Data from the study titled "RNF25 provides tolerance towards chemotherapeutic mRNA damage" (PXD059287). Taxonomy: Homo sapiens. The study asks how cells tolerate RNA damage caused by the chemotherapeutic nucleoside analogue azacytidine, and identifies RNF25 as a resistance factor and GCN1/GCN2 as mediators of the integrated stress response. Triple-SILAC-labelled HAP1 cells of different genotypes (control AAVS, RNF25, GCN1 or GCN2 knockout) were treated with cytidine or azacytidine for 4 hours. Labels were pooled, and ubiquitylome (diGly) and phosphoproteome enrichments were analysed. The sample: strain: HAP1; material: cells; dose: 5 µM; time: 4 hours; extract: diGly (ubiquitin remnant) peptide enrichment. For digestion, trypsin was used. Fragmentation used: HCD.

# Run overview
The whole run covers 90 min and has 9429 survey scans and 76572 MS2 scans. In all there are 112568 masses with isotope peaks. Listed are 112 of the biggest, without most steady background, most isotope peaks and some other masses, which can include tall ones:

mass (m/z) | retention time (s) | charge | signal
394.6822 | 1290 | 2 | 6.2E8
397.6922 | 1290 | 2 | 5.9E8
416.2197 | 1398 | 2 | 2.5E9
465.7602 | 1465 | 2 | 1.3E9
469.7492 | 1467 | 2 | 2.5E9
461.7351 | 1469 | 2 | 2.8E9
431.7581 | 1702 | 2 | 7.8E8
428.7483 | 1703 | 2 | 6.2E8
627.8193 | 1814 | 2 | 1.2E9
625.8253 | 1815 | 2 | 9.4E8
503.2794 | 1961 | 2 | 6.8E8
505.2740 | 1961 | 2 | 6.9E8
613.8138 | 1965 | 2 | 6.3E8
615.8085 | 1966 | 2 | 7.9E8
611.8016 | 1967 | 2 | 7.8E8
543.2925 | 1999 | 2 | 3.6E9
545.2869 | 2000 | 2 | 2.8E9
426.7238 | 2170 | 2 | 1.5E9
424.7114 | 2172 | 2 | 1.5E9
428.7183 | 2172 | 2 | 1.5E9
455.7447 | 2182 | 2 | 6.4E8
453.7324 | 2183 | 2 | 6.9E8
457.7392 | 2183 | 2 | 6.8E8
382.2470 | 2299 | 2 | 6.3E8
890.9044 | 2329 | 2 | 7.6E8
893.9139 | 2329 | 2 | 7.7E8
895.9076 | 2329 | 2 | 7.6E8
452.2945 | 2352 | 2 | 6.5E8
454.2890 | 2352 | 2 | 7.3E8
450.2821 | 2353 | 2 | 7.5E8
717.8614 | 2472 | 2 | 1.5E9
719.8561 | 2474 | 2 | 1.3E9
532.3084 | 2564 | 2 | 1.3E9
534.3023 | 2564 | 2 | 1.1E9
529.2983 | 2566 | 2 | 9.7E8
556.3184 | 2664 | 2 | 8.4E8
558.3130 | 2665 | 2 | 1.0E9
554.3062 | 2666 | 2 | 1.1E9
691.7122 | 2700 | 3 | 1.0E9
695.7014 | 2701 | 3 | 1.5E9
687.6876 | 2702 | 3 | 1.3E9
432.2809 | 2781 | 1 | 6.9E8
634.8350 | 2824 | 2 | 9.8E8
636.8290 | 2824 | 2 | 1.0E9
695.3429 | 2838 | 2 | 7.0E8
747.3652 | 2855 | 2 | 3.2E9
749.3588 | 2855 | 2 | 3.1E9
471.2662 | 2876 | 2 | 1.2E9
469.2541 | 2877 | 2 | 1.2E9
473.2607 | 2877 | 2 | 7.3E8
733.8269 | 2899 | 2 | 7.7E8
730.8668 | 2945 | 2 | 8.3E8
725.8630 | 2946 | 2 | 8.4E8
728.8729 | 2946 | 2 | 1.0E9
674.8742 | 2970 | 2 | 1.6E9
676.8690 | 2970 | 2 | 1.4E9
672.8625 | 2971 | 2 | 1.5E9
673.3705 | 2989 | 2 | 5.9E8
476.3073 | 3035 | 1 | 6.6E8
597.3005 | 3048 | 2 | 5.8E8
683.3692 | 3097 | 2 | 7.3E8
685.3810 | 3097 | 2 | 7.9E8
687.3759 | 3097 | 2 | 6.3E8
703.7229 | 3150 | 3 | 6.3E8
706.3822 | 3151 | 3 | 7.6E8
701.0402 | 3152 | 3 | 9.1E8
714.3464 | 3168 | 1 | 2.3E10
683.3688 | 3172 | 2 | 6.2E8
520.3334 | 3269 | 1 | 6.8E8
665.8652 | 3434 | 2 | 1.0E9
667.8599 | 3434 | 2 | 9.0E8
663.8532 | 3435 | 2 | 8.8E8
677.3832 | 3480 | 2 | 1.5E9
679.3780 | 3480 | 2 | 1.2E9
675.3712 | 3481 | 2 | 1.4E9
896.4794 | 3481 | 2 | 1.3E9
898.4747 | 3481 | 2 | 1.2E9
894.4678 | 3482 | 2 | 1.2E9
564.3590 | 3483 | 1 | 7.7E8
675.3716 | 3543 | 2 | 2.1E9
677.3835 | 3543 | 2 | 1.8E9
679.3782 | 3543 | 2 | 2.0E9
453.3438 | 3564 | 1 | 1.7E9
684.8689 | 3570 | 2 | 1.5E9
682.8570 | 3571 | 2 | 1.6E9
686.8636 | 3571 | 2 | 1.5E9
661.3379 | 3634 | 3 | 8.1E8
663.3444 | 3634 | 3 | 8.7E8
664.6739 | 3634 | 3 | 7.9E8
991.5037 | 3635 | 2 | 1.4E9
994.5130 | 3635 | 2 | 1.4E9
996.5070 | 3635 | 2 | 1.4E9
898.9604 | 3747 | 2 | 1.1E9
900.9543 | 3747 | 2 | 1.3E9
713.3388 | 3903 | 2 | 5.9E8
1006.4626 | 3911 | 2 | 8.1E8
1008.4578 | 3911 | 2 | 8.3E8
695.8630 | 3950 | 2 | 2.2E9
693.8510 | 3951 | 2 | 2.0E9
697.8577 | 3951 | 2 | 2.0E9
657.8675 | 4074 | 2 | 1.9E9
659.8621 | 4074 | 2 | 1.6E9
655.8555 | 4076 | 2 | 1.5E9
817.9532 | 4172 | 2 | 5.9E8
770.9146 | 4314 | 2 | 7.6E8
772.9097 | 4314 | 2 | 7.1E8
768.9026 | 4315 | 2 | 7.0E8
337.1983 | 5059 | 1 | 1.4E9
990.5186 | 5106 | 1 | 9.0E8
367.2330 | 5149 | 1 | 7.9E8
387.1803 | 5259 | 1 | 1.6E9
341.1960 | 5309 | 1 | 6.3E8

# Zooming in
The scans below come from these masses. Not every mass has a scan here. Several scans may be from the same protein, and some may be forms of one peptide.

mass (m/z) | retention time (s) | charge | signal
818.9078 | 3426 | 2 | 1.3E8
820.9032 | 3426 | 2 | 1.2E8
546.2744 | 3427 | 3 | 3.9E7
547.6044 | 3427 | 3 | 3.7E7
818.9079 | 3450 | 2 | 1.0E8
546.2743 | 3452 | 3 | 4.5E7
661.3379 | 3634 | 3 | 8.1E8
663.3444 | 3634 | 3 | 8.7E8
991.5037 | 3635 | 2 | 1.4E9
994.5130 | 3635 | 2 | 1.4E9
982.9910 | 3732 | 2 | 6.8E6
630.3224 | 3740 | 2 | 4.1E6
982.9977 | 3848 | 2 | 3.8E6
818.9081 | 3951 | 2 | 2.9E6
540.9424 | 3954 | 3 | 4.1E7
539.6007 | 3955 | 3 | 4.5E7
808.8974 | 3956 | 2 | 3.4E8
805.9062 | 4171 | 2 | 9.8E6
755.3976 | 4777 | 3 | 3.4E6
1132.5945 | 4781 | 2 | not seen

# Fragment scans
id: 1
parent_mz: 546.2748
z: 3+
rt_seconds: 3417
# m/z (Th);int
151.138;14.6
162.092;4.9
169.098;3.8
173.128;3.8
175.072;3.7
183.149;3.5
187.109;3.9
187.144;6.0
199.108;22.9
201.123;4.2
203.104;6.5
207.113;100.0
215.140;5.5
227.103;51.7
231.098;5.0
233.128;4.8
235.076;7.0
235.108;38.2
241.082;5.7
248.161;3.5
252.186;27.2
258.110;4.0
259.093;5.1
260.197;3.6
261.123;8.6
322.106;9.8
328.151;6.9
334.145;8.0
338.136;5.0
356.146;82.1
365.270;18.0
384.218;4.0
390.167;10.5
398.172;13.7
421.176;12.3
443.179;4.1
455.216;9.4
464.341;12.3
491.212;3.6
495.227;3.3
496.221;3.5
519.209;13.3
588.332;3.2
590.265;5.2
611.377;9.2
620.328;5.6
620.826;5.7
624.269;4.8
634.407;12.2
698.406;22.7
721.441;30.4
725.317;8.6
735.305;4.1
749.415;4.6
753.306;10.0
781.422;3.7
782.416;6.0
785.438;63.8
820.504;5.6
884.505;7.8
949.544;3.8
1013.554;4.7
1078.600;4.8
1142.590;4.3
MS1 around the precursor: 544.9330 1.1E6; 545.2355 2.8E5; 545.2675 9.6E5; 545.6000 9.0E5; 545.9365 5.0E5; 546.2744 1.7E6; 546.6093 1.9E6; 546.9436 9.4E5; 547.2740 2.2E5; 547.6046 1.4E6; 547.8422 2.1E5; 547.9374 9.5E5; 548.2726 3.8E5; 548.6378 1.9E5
ID: SFYPEEVSSM[Oxidation]VLTK[Label:2H(4)]
Match probability: 99%
Interpreted peaks: 151.138 (y1) | 169.098 (internal-VS-H2O) | 175.072 (internal-SS) | 187.109 (internal-VS) | 187.144 (internal-LT-CO) | 199.108 (internal-PE-CO) | 207.113 (a2) | 215.140 (internal-LT) | 227.103 (internal-PE) | 231.098 (internal-EE-CO) | 233.128 (internal-YP-CO) | 235.076 (internal-SM[Oxidation]) | 235.108 (b2) | 241.082 (internal-EE-H2O) | 252.186 (y2) | 259.093 (internal-EE) | 261.123 (internal-YP) | 322.106 (internal-SSM[Oxidation]) | 334.145 (internal-SM[Oxidation]V) | 338.136 (internal-PEE-H2O) | 356.146 (internal-PEE) | 365.270 (y3) | 384.218 (y7-H2O++) | 390.167 (internal-YPE) | 398.172 (b3) | 421.176 (internal-VSSM[Oxidation]) | 455.216 (internal-PEEV) | 464.341 (y4) | 495.227 (b4) | 519.209 (internal-YPEE) | 588.332 (y11-CH4SO++) | 611.377 (y5) | 620.328 (y11++) | 620.826 (y11++ M+1) | 624.269 (b5) | 634.407 (y6-CH4SO) | 698.406 (y6) | 721.441 (y7-CH4SO) | 725.317 (a6) | 735.305 (b6-H2O) | 753.306 (b6) | 785.438 (y7) | 820.504 (y8-CH4SO) | 884.505 (y8) | 1013.554 (y9) | 1078.600 (y10-CH4SO) | 1142.590 (y10)

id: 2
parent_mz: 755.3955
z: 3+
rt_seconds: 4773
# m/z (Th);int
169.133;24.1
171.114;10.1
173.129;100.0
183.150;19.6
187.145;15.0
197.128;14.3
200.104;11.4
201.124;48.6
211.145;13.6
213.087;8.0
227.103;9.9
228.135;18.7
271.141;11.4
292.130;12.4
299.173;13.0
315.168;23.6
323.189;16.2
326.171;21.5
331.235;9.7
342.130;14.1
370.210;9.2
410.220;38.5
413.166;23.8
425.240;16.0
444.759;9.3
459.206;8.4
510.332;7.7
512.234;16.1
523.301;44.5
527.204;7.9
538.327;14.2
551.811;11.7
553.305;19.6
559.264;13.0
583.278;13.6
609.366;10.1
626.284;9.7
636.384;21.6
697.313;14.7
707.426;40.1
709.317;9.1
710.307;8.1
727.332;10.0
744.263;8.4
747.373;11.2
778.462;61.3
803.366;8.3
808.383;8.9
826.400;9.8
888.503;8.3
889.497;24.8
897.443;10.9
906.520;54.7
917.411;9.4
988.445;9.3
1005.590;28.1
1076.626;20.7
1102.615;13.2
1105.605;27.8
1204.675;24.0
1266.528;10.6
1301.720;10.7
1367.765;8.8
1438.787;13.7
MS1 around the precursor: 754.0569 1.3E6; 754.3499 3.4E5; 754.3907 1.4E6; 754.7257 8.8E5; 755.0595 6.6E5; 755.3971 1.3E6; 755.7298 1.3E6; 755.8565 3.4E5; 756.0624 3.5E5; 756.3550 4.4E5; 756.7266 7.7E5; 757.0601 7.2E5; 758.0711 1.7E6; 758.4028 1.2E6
ID: SINPDEAVAYGAAVQAAILSGDK[Label:2H(4)]
Match probability: 99%
Interpreted peaks: 171.114 (internal-AV) | 173.129 (a2) | 200.104 (internal-QA) | 201.124 (b2) | 213.087 (internal-PD) | 228.135 (internal-IN) | 271.141 (internal-QAA) | 292.130 (internal-AYG) | 299.173 (internal-AVQ) | 315.168 (b3) | 323.189 (y3) | 342.130 (internal-PDE) | 370.210 (internal-AAVQ) | 410.220 (y4) | 413.166 (internal-PDEA) | 444.759 (y9-H2O++) | 512.234 (internal-PDEAV) | 523.301 (y5) | 583.278 (internal-PDEAVA) | 636.384 (y6) | 707.426 (y7) | 709.317 (b7-H2O) | 710.307 (b7-NH3) | 727.332 (b7) | 778.462 (y8) | 808.383 (b8-H2O) | 826.400 (b8) | 888.503 (y9-H2O) | 889.497 (y9-NH3) | 897.443 (b9) | 906.520 (y9) | 1005.590 (y10) | 1076.626 (y11) | 1204.675 (y13) | 1367.765 (y14) | 1438.787 (y15)

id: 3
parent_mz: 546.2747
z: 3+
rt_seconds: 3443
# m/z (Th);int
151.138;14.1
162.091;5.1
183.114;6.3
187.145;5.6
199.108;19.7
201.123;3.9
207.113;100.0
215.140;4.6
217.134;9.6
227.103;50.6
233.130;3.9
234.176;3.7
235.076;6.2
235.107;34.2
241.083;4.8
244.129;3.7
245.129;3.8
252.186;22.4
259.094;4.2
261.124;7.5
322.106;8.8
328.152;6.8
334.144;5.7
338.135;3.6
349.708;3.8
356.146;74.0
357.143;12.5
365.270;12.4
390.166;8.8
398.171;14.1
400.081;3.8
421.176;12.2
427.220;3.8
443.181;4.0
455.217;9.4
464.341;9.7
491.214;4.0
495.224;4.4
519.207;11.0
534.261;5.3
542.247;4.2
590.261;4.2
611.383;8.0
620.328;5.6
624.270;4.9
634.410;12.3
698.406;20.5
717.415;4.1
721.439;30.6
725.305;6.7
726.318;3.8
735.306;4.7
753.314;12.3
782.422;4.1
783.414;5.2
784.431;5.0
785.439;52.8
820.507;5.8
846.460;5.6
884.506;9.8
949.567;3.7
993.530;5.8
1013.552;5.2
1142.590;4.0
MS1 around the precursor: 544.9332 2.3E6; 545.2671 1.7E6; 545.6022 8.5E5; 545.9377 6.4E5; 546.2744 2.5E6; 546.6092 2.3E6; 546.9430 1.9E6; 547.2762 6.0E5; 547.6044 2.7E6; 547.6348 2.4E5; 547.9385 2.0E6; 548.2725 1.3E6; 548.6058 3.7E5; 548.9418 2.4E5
Same precursor as scan 1 and at about the same time. The peaks in common include scan 1's y4, y5, y6, y7, y8, y9, y10 and y11++.
ID: SFYPEEVSSM[Oxidation]VLTK[Label:2H(4)]
Match probability: 99%
Interpreted peaks: 151.138 (y1) | 187.145 (internal-LT-CO) | 199.108 (internal-PE-CO) | 207.113 (a2) | 215.140 (internal-LT) | 227.103 (internal-PE) | 233.130 (internal-YP-CO) | 234.176 (y2-H2O) | 235.076 (internal-SM[Oxidation]) | 235.107 (b2) | 241.083 (internal-EE-H2O) | 252.186 (y2) | 259.094 (internal-EE) | 261.124 (internal-YP) | 322.106 (internal-SSM[Oxidation]) | 334.144 (internal-SM[Oxidation]V) | 338.135 (internal-PEE-H2O) | 349.708 (y6++) | 356.146 (internal-PEE) | 365.270 (y3) | 390.166 (internal-YPE) | 398.171 (b3) | 421.176 (internal-VSSM[Oxidation]) | 455.217 (internal-PEEV) | 464.341 (y4) | 495.224 (b4) | 519.207 (internal-YPEE) | 542.247 (internal-PEEVS) | 611.383 (y5) | 620.328 (y11++) | 624.270 (b5) | 634.410 (y6-CH4SO) | 698.406 (y6) | 721.439 (y7-CH4SO) | 735.306 (b6-H2O) | 753.314 (b6) | 785.439 (y7) | 820.507 (y8-CH4SO) | 884.506 (y8) | 1013.552 (y9) | 1142.590 (y10)

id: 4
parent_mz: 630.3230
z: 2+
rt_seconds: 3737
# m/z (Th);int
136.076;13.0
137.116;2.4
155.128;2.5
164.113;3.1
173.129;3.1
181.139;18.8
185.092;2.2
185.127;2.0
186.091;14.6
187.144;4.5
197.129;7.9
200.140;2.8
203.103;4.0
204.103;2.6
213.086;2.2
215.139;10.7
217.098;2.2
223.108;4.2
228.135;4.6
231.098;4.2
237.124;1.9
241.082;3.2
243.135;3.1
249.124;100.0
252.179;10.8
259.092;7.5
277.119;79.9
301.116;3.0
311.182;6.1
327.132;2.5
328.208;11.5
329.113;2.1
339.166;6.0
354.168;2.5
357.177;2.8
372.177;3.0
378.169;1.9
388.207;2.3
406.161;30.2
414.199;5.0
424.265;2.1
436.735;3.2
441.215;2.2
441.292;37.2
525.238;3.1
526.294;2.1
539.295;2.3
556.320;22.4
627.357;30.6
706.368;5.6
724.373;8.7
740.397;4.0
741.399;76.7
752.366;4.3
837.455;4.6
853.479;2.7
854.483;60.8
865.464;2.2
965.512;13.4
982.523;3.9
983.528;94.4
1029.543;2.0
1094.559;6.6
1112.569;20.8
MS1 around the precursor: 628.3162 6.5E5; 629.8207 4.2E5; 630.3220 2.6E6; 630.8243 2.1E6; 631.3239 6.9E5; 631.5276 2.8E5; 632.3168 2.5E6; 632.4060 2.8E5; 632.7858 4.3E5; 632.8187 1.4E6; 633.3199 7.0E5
ID: FEELNADLFR[Label:13C(6)]
Match probability: 99%
Interpreted peaks: 164.113 (y1-NH3) | 181.139 (y1) | 200.140 (internal-LN-CO) | 215.139 (internal-EL-CO) | 228.135 (internal-LN) | 231.098 (internal-EE-CO) | 241.082 (internal-EE-H2O) | 243.135 (internal-EL) | 249.124 (a2) | 259.092 (internal-EE) | 277.119 (b2) | 301.116 (internal-NAD) | 311.182 (y2-NH3) | 328.208 (y2) | 339.166 (internal-ELN-H2O) | 354.168 (internal-EEL-H2O) | 357.177 (internal-ELN) | 372.177 (internal-EEL) | 378.169 (a3) | 406.161 (b3) | 414.199 (internal-LNAD) | 424.265 (y3-NH3) | 441.292 (y3) | 539.295 (y4-NH3) | 556.320 (y4) | 627.357 (y5) | 724.373 (y6-NH3) | 741.399 (y6) | 837.455 (y7-NH3) | 854.483 (y7) | 965.512 (y8-H2O) | 983.528 (y8) | 1094.559 (y9-H2O) | 1112.569 (y9)

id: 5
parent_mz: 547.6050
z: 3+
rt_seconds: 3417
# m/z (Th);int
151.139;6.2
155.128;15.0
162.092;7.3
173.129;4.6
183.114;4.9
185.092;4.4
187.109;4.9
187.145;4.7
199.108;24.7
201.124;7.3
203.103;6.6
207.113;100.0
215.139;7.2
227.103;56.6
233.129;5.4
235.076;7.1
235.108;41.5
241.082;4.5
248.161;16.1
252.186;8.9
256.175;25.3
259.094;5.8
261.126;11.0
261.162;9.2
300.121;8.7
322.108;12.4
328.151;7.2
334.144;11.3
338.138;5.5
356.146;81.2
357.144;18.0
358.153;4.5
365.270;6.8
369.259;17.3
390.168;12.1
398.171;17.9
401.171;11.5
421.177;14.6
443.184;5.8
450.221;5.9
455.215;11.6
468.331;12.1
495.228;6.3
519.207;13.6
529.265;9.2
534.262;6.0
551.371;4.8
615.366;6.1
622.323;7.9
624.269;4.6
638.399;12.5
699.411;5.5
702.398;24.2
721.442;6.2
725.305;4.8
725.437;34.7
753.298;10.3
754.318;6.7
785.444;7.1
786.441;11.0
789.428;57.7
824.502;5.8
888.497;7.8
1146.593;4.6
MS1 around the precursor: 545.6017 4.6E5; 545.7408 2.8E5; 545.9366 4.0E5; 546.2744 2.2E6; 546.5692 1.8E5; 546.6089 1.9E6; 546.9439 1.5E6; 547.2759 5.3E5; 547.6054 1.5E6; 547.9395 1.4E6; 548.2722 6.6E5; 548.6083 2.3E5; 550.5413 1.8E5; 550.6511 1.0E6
Compared with scan 1, the neutral mass is about 3.99 Da heavier. The peaks in common include scan 1's b2, b3, b4 and b5. Moved by the same mass: scan 1's y1 to 155.128, y2 to 256.175, y3 to 369.259, y4 to 468.331, y5 to 615.366.
ID: SFYPEEVSSM[Oxidation]VLTK[Label:13C(6)15N(2)]
Match probability: 99%
Interpreted peaks: 155.128 (y1) | 207.113 (a2) | 235.108 (b2) | 256.175 (y2) | 322.108 (internal-SSM[Oxidation]) | 334.144 (internal-SM[Oxidation]V) | 338.138 (internal-PEE-H2O) | 356.146 (internal-PEE) | 369.259 (y3) | 390.168 (internal-YPE) | 398.171 (b3) | 421.177 (internal-VSSM[Oxidation]) | 455.215 (internal-PEEV) | 468.331 (y4) | 495.228 (b4) | 615.366 (y5) | 622.323 (y11++) | 624.269 (b5) | 638.399 (y6-CH4SO) | 702.398 (y6) | 789.428 (y7) | 824.502 (y8-CH4SO) | 888.497 (y8) | 1146.593 (y10)

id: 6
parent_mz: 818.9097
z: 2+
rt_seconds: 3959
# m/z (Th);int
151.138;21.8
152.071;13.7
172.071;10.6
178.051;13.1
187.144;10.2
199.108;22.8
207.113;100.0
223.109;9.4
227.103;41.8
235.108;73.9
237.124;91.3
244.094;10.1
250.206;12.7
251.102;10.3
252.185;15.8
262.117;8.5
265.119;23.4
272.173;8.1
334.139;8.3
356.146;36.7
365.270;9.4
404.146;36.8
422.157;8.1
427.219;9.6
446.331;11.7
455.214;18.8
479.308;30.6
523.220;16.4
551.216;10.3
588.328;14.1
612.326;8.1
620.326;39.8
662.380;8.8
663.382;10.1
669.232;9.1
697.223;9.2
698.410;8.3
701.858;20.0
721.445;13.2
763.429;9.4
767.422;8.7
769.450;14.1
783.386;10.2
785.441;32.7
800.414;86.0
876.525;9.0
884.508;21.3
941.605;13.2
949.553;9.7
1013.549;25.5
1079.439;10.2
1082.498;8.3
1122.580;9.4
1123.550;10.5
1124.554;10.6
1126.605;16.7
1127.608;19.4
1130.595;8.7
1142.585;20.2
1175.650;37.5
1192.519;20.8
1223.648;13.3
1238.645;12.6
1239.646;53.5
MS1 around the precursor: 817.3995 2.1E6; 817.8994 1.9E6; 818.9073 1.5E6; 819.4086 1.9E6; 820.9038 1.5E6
Same neutral mass as scan 1, at another charge, but 9 min later. Recurring here: scan 1's y2, y3, y6, y7, y8, y9, y10 and y11++.
ID: SFYPEEVSSM[Oxidation]VLTK[Label:2H(4)]
Match probability: 99%
Interpreted peaks: 151.138 (y1) | 207.113 (a2) | 235.108 (b2) | 252.185 (y2) | 356.146 (internal-PEE) | 365.270 (y3) | 446.331 (y4-H2O) | 455.214 (internal-PEEV) | 588.328 (y11-CH4SO++) | 620.326 (y11++) | 698.410 (y6) | 701.858 (y12++) | 721.445 (y7-CH4SO) | 767.422 (y7-H2O) | 785.441 (y7) | 884.508 (y8) | 949.553 (y9-CH4SO) | 1013.549 (y9) | 1142.585 (y10) | 1175.650 (y11-CH4SO) | 1239.646 (y11)

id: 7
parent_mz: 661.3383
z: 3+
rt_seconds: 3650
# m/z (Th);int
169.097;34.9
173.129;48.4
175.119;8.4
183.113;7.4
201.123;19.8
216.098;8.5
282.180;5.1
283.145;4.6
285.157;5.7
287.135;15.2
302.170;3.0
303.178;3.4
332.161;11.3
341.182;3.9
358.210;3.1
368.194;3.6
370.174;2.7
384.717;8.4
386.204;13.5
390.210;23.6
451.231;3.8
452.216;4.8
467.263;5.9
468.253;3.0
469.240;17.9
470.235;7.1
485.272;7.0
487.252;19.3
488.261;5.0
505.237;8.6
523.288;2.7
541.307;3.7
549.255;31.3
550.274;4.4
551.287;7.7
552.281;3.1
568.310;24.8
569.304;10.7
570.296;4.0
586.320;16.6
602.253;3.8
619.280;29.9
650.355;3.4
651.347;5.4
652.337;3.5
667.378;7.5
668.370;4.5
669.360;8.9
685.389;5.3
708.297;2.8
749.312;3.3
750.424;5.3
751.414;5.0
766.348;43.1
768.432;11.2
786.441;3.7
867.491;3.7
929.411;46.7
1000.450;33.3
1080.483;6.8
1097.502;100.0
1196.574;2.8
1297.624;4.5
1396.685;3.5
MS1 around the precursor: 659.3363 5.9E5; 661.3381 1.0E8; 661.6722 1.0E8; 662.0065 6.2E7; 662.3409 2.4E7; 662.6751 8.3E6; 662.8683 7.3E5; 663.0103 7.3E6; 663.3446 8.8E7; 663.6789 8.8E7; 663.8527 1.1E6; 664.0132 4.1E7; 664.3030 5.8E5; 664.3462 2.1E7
ID: TVTNAVVTVPAYFNDSQR
Match probability: 99%
Interpreted peaks: 169.097 (internal-PA) | 173.129 (a2) | 175.119 (y1) | 183.113 (b2-H2O) | 201.123 (b2) | 216.098 (internal-TN) | 285.157 (internal-NAV) | 287.135 (internal-TNA) | 302.170 (b3) | 303.178 (y2) | 332.161 (internal-PAY) | 386.204 (internal-VTNA) | 390.210 (y3) | 469.240 (b5-H2O) | 487.252 (b5) | 505.237 (y4) | 549.255 (y9++) | 568.310 (b6-H2O) | 586.320 (b6) | 602.253 (y5-NH3) | 619.280 (y5) | 667.378 (b7-H2O) | 685.389 (b7) | 708.297 (internal-PAYFND) | 766.348 (y6) | 768.432 (b8-H2O) | 786.441 (b8) | 867.491 (b9-H2O) | 929.411 (y7) | 1000.450 (y8) | 1080.483 (y9-NH3) | 1097.502 (y9) | 1196.574 (y10) | 1297.624 (y11) | 1396.685 (y12)

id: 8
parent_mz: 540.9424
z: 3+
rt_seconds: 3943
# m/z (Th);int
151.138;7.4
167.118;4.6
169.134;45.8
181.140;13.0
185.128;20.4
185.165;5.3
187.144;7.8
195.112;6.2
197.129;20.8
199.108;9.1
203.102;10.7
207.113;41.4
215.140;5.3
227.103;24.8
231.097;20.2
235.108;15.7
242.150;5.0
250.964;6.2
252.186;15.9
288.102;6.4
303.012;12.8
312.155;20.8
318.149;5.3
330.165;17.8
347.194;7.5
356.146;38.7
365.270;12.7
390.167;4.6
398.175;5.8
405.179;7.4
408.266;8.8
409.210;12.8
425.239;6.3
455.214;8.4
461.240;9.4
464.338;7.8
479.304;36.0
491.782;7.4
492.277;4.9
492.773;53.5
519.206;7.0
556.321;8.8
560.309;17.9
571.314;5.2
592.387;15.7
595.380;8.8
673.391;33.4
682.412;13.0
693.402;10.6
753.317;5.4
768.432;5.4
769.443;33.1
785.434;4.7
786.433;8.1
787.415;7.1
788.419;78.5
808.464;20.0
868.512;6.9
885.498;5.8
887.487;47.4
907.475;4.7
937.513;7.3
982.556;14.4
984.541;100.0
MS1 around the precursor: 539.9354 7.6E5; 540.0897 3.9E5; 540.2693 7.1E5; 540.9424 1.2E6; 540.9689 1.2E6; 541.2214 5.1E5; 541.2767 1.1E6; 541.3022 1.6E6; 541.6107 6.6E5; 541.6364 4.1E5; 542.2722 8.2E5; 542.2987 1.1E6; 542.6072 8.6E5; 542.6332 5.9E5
Relative to scan 3, the neutral mass is about 16.00 Da lighter. Recurring here: scan 3's b2, b3, b6, y1, y2, y3 and y4. Moved by the same mass: scan 3's y5 to 595.380, y6 to 682.412, y7 to 769.443, y8 to 868.512.
ID: SFYPEEVSSMVLTK[Label:2H(4)]
Match probability: 99%
Interpreted peaks: 151.138 (y1) | 207.113 (a2) | 235.108 (b2) | 252.186 (y2) | 365.270 (y3) | 398.175 (b3) | 464.338 (y4) | 595.380 (y5) | 682.412 (y6) | 753.317 (b6) | 769.443 (y7) | 868.512 (y8)

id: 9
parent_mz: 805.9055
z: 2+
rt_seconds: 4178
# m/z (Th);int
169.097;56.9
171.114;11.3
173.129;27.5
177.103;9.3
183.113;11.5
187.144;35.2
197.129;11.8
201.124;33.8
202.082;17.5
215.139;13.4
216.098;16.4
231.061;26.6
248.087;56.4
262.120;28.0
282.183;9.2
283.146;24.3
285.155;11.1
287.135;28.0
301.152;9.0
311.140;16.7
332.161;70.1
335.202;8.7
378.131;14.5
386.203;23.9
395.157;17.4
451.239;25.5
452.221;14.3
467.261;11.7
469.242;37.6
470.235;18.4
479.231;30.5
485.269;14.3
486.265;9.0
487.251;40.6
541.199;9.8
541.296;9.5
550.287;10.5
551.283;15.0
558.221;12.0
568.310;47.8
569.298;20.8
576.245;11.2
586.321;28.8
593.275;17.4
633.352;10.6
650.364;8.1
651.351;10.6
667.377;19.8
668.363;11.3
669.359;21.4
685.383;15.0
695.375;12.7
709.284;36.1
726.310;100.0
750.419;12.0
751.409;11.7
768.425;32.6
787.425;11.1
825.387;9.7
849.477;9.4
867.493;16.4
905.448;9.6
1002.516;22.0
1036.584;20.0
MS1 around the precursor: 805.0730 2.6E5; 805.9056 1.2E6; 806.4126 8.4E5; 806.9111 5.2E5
Relative to scan 7, this peptide measures about 371.20 Da lighter. The peaks in common include scan 7's b2, b5, b6 and b7. Shifted by that mass: that scan's y5 to 248.087 (y2 here), y6 to 395.157 (y3 here), y7 to 558.221 (y4 here), y9 to 726.310 (y6 here), y10 to 825.387 (y7 here).
ID: TVTNAVVTVPAYFND
Match probability: 99%
Interpreted peaks: 169.097 (internal-PA) | 171.114 (internal-AV) | 173.129 (a2) | 183.113 (b2-H2O) | 197.129 (internal-VP) | 201.124 (b2) | 216.098 (internal-TN) | 231.061 (y2-NH3) | 248.087 (y2) | 262.120 (internal-FN) | 283.146 (internal-YF-CO) | 285.155 (internal-NAV) | 287.135 (internal-TNA) | 311.140 (internal-YF) | 332.161 (internal-PAY) | 378.131 (y3-NH3) | 386.203 (internal-VTNA) | 395.157 (y3) | 469.242 (b5-H2O) | 479.231 (internal-PAYF) | 487.251 (b5) | 541.199 (y4-NH3) | 558.221 (y4) | 568.310 (b6-H2O) | 569.298 (b6-NH3) | 586.321 (b6) | 593.275 (internal-PAYFN) | 667.377 (b7-H2O) | 668.363 (b7-NH3) | 685.383 (b7) | 709.284 (y6-NH3) | 726.310 (y6) | 768.425 (b8-H2O) | 825.387 (y7) | 867.493 (b9-H2O)

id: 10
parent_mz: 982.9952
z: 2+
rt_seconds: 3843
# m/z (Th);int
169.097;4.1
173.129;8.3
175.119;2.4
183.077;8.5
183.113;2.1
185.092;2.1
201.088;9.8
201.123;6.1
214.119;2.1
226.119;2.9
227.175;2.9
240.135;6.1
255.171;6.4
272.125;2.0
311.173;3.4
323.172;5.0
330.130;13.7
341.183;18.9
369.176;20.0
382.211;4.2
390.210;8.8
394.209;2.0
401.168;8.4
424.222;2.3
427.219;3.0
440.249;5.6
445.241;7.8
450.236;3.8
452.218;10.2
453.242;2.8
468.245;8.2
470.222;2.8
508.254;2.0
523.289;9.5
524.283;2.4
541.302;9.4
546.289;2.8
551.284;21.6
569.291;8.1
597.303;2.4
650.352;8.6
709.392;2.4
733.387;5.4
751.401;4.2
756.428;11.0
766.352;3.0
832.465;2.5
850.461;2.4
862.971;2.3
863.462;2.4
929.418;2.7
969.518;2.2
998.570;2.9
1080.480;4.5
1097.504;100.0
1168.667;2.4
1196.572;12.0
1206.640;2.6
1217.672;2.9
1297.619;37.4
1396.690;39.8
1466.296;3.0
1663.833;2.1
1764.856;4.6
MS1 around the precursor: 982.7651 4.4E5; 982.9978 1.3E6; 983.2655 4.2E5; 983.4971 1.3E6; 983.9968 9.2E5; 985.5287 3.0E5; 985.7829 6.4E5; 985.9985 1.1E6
Against scan 7, this peptide measures about 17.02 Da lighter. The peaks in common include scan 7's y1, y3, y6, y7, y9, y10, y11 and y12. Moved by the same mass: that scan's b6 to 569.291.
ID: TVTN[Ammonia-loss]AVVTVPAYFNDSQR
Match probability: 70%
Interpreted peaks: 169.097 (internal-PA) | 173.129 (a2) | 175.119 (y1) | 183.113 (b2-H2O) | 201.123 (b2) | 369.176 (internal-VTN[Ammonia-loss]A) | 390.210 (y3) | 452.218 (b5-H2O) | 470.222 (b5) | 541.302 (a6) | 551.284 (b6-H2O) | 569.291 (b6) | 650.352 (b7-H2O) | 751.401 (b8-H2O) | 766.352 (y6) | 850.461 (b9-H2O) | 929.418 (y7) | 1080.480 (y9-NH3) | 1097.504 (y9) | 1196.572 (y10) | 1297.619 (y11) | 1396.690 (y12) | 1764.856 (y16)

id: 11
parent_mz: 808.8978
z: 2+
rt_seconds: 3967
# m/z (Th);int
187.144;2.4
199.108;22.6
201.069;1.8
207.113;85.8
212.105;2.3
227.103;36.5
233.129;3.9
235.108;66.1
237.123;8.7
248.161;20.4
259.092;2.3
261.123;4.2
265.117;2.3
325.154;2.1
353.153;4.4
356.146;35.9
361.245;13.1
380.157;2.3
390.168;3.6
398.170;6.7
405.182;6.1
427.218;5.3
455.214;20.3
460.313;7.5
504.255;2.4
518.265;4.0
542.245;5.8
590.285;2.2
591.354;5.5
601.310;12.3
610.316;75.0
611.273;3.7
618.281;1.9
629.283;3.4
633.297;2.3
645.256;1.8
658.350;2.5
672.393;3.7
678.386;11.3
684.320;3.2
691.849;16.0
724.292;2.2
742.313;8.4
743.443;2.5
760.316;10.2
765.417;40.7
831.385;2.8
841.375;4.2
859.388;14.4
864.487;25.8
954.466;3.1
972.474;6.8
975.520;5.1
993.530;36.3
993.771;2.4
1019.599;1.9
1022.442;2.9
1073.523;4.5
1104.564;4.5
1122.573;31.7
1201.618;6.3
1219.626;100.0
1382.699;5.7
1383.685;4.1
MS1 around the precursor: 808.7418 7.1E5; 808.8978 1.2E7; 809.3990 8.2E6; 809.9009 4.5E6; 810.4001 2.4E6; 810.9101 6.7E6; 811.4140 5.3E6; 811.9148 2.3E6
Against scan 8, this peptide measures about 4.02 Da lighter. Shared peaks include that scan's b2 and b3. Shifted by that mass: that scan's y2 to 248.161, y3 to 361.245, y4 to 460.313, y5 to 591.354, y6 to 678.386.
ID: SFYPEEVSSMVLTK
Match probability: 99%
Interpreted peaks: 199.108 (internal-PE-CO) | 207.113 (a2) | 227.103 (internal-PE) | 233.129 (internal-YP-CO) | 235.108 (b2) | 248.161 (y2) | 259.092 (internal-EE) | 261.123 (internal-YP) | 356.146 (internal-PEE) | 361.245 (y3) | 380.157 (b3-H2O) | 390.168 (internal-YPE) | 398.170 (b3) | 405.182 (internal-VSSM) | 455.214 (internal-PEEV) | 460.313 (y4) | 542.245 (internal-PEEVS) | 591.354 (y5) | 601.310 (y11-H2O++) | 610.316 (y11++) | 629.283 (internal-PEEVSS) | 678.386 (y6) | 691.849 (y12++) | 765.417 (y7) | 864.487 (y8) | 975.520 (y9-H2O) | 993.530 (y9) | 1104.564 (y10-H2O) | 1122.573 (y10) | 1201.618 (y11-H2O) | 1219.626 (y11) | 1382.699 (y12)

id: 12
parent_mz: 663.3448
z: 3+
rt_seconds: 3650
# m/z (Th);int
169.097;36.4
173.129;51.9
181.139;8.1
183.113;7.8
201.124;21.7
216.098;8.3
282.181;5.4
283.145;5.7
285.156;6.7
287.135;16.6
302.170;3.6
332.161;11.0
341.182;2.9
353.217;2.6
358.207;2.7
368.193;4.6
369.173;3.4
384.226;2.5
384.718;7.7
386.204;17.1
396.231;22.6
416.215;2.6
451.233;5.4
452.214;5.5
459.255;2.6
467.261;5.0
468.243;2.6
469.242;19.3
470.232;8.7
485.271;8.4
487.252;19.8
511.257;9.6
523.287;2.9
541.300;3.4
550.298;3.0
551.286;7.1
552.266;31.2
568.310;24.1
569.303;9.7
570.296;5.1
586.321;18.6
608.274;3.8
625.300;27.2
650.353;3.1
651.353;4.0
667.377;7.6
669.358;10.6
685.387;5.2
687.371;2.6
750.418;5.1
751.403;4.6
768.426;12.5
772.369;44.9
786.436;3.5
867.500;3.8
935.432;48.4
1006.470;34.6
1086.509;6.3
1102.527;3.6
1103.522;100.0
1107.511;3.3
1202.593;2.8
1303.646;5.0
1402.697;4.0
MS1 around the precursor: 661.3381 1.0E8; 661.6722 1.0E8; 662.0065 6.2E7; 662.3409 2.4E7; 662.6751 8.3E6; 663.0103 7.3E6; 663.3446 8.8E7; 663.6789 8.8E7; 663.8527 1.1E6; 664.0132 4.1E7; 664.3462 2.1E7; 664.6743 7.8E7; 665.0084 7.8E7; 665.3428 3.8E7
Compared with scan 7, this peptide measures about 6.02 Da heavier. The peaks in common include that scan's b2, b3, b5, b6, b7 and b8. Moved by the same mass: scan 7's y1 to 181.139, y3 to 396.231, y4 to 511.257, y5 to 625.300, y6 to 772.369.
ID: TVTNAVVTVPAYFNDSQR[Label:13C(6)]
Match probability: 99%
Interpreted peaks: 169.097 (internal-PA) | 173.129 (a2) | 181.139 (y1) | 183.113 (b2-H2O) | 201.124 (b2) | 216.098 (internal-TN) | 285.156 (internal-NAV) | 287.135 (internal-TNA) | 302.170 (b3) | 332.161 (internal-PAY) | 384.226 (internal-NAVV) | 386.204 (internal-VTNA) | 396.231 (y3) | 416.215 (b4) | 459.255 (a5) | 469.242 (b5-H2O) | 487.252 (b5) | 511.257 (y4) | 552.266 (y9++) | 568.310 (b6-H2O) | 586.321 (b6) | 608.274 (y5-NH3) | 625.300 (y5) | 667.377 (b7-H2O) | 685.387 (b7) | 768.426 (b8-H2O) | 772.369 (y6) | 786.436 (b8) | 867.500 (b9-H2O) | 935.432 (y7) | 1006.470 (y8) | 1103.522 (y9) | 1202.593 (y10) | 1303.646 (y11) | 1402.697 (y12)

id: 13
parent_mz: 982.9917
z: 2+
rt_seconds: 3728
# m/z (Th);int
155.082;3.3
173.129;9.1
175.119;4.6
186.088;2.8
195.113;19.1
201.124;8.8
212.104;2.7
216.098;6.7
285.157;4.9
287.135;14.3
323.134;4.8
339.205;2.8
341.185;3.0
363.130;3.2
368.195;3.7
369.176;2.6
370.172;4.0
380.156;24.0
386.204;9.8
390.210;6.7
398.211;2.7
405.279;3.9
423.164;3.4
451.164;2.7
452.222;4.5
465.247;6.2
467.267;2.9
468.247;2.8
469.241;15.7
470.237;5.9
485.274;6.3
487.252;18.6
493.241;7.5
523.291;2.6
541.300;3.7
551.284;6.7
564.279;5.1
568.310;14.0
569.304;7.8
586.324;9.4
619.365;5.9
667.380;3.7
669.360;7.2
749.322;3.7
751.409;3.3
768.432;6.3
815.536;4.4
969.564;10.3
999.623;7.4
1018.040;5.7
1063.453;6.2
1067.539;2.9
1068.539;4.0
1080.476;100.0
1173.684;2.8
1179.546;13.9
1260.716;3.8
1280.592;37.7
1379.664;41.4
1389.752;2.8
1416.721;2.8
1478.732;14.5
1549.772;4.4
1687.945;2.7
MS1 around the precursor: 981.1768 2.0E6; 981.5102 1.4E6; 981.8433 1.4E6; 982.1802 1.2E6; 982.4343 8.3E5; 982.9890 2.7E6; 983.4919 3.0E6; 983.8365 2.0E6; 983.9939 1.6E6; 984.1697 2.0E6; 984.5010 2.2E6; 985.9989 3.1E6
Against scan 7, the neutral mass is about 17.02 Da lighter. The peaks in common include that scan's b2, b5, b6, y1 and y3. Shifted by that mass: that scan's y6 to 749.322, y9 to 1080.476, y10 to 1179.546, y11 to 1280.592, y12 to 1379.664.
ID: TVTNAVVTVPAYFN[Ammonia-loss]DSQR
Match probability: 70%
Interpreted peaks: 173.129 (a2) | 175.119 (y1) | 186.088 (internal-NA) | 201.124 (b2) | 216.098 (internal-TN) | 285.157 (internal-NAV) | 287.135 (internal-TNA) | 386.204 (internal-VTNA) | 390.210 (y3) | 469.241 (b5-H2O) | 487.252 (b5) | 568.310 (b6-H2O) | 586.324 (b6) | 667.380 (b7-H2O) | 749.322 (y6) | 768.432 (b8-H2O) | 1063.453 (y9-NH3) | 1080.476 (y9) | 1179.546 (y10) | 1280.592 (y11) | 1379.664 (y12) | 1478.732 (y13) | 1549.772 (y14)

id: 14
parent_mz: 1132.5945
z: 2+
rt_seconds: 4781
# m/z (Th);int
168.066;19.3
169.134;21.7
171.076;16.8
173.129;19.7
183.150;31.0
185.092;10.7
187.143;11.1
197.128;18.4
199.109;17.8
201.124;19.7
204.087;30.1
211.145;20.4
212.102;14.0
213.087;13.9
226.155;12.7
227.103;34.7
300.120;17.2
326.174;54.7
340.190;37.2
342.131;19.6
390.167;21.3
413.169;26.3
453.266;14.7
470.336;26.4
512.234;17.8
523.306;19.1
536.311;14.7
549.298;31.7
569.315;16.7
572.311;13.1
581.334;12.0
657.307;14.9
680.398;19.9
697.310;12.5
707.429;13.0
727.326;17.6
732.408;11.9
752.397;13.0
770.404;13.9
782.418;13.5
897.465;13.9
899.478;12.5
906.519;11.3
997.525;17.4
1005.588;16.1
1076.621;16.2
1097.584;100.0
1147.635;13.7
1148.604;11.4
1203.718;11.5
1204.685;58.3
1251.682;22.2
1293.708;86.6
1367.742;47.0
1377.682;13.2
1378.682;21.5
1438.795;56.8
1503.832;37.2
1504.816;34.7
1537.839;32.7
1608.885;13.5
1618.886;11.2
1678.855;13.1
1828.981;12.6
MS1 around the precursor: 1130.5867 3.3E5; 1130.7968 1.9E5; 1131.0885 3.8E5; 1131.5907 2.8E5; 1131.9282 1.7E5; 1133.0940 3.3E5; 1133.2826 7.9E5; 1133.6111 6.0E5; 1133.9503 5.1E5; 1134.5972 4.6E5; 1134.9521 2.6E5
Same neutral mass as scan 2, in a different charge state and at about the same time. Shared peaks include that scan's y5, y7, y9, y10, y11, y13, y14 and y15.
ID: SINPDEAVAYGAAVQAAILSGDK[Label:2H(4)]
Match probability: 99%
Interpreted peaks: 173.129 (a2) | 201.124 (b2) | 342.131 (internal-PDE) | 413.169 (internal-PDEA) | 512.234 (internal-PDEAV) | 523.306 (y5) | 707.429 (y7) | 727.326 (b7) | 906.519 (y9) | 1005.588 (y10) | 1076.621 (y11) | 1204.685 (y13) | 1367.742 (y14) | 1438.795 (y15) | 1537.839 (y16) | 1608.885 (y17)

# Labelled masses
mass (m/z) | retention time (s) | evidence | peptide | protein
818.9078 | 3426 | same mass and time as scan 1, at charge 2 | SFYPEEVSSM[Oxidation]VLTK[Label:2H(4)] | HSPA8
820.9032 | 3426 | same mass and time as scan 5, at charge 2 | SFYPEEVSSM[Oxidation]VLTK[Label:13C(6)15N(2)] | HSPA8
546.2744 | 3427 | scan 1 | SFYPEEVSSM[Oxidation]VLTK[Label:2H(4)] | HSPA8
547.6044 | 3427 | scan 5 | SFYPEEVSSM[Oxidation]VLTK[Label:13C(6)15N(2)] | HSPA8
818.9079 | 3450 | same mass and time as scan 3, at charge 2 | SFYPEEVSSM[Oxidation]VLTK[Label:2H(4)] | HSPA8
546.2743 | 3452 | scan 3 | SFYPEEVSSM[Oxidation]VLTK[Label:2H(4)] | HSPA8
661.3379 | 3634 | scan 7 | TVTNAVVTVPAYFNDSQR | HSPA8
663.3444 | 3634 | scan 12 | TVTNAVVTVPAYFNDSQR[Label:13C(6)] | HSPA8
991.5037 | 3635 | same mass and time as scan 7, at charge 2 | TVTNAVVTVPAYFNDSQR | HSPA8
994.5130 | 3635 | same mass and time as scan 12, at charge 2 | TVTNAVVTVPAYFNDSQR[Label:13C(6)] | HSPA8
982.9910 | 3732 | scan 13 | TVTNAVVTVPAYFN[Ammonia-loss]DSQR (uncertain) | HSPA8, if the peptide is right
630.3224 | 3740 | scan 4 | FEELNADLFR[Label:13C(6)] | HSPA8 (or a close relative)
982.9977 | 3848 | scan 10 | TVTN[Ammonia-loss]AVVTVPAYFNDSQR (uncertain) | HSPA8, if the peptide is right
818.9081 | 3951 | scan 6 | SFYPEEVSSM[Oxidation]VLTK[Label:2H(4)] | HSPA8
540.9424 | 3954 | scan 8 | SFYPEEVSSMVLTK[Label:2H(4)] | HSPA8
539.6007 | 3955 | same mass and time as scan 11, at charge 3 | SFYPEEVSSMVLTK | HSPA8
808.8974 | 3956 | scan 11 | SFYPEEVSSMVLTK | HSPA8
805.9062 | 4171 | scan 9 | TVTNAVVTVPAYFND | HSPA8
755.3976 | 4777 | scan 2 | SINPDEAVAYGAAVQAAILSGDK[Label:2H(4)] | HSPA8
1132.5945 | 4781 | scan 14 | SINPDEAVAYGAAVQAAILSGDK[Label:2H(4)] | HSPA8

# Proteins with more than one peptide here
- Scans 1, 2, 3, 4, 5, 6, 7, 8, 9, 11, 12 and 14: 5 peptides of Heat shock cognate 71 kDa protein (HSPA8, P11142). These scans cover residues 113-126, 138-155, 302-311 and 362-384 of its 646 residues. 1 of the peptides could also come from a close relative. Scans 10 and 13 may belong here too.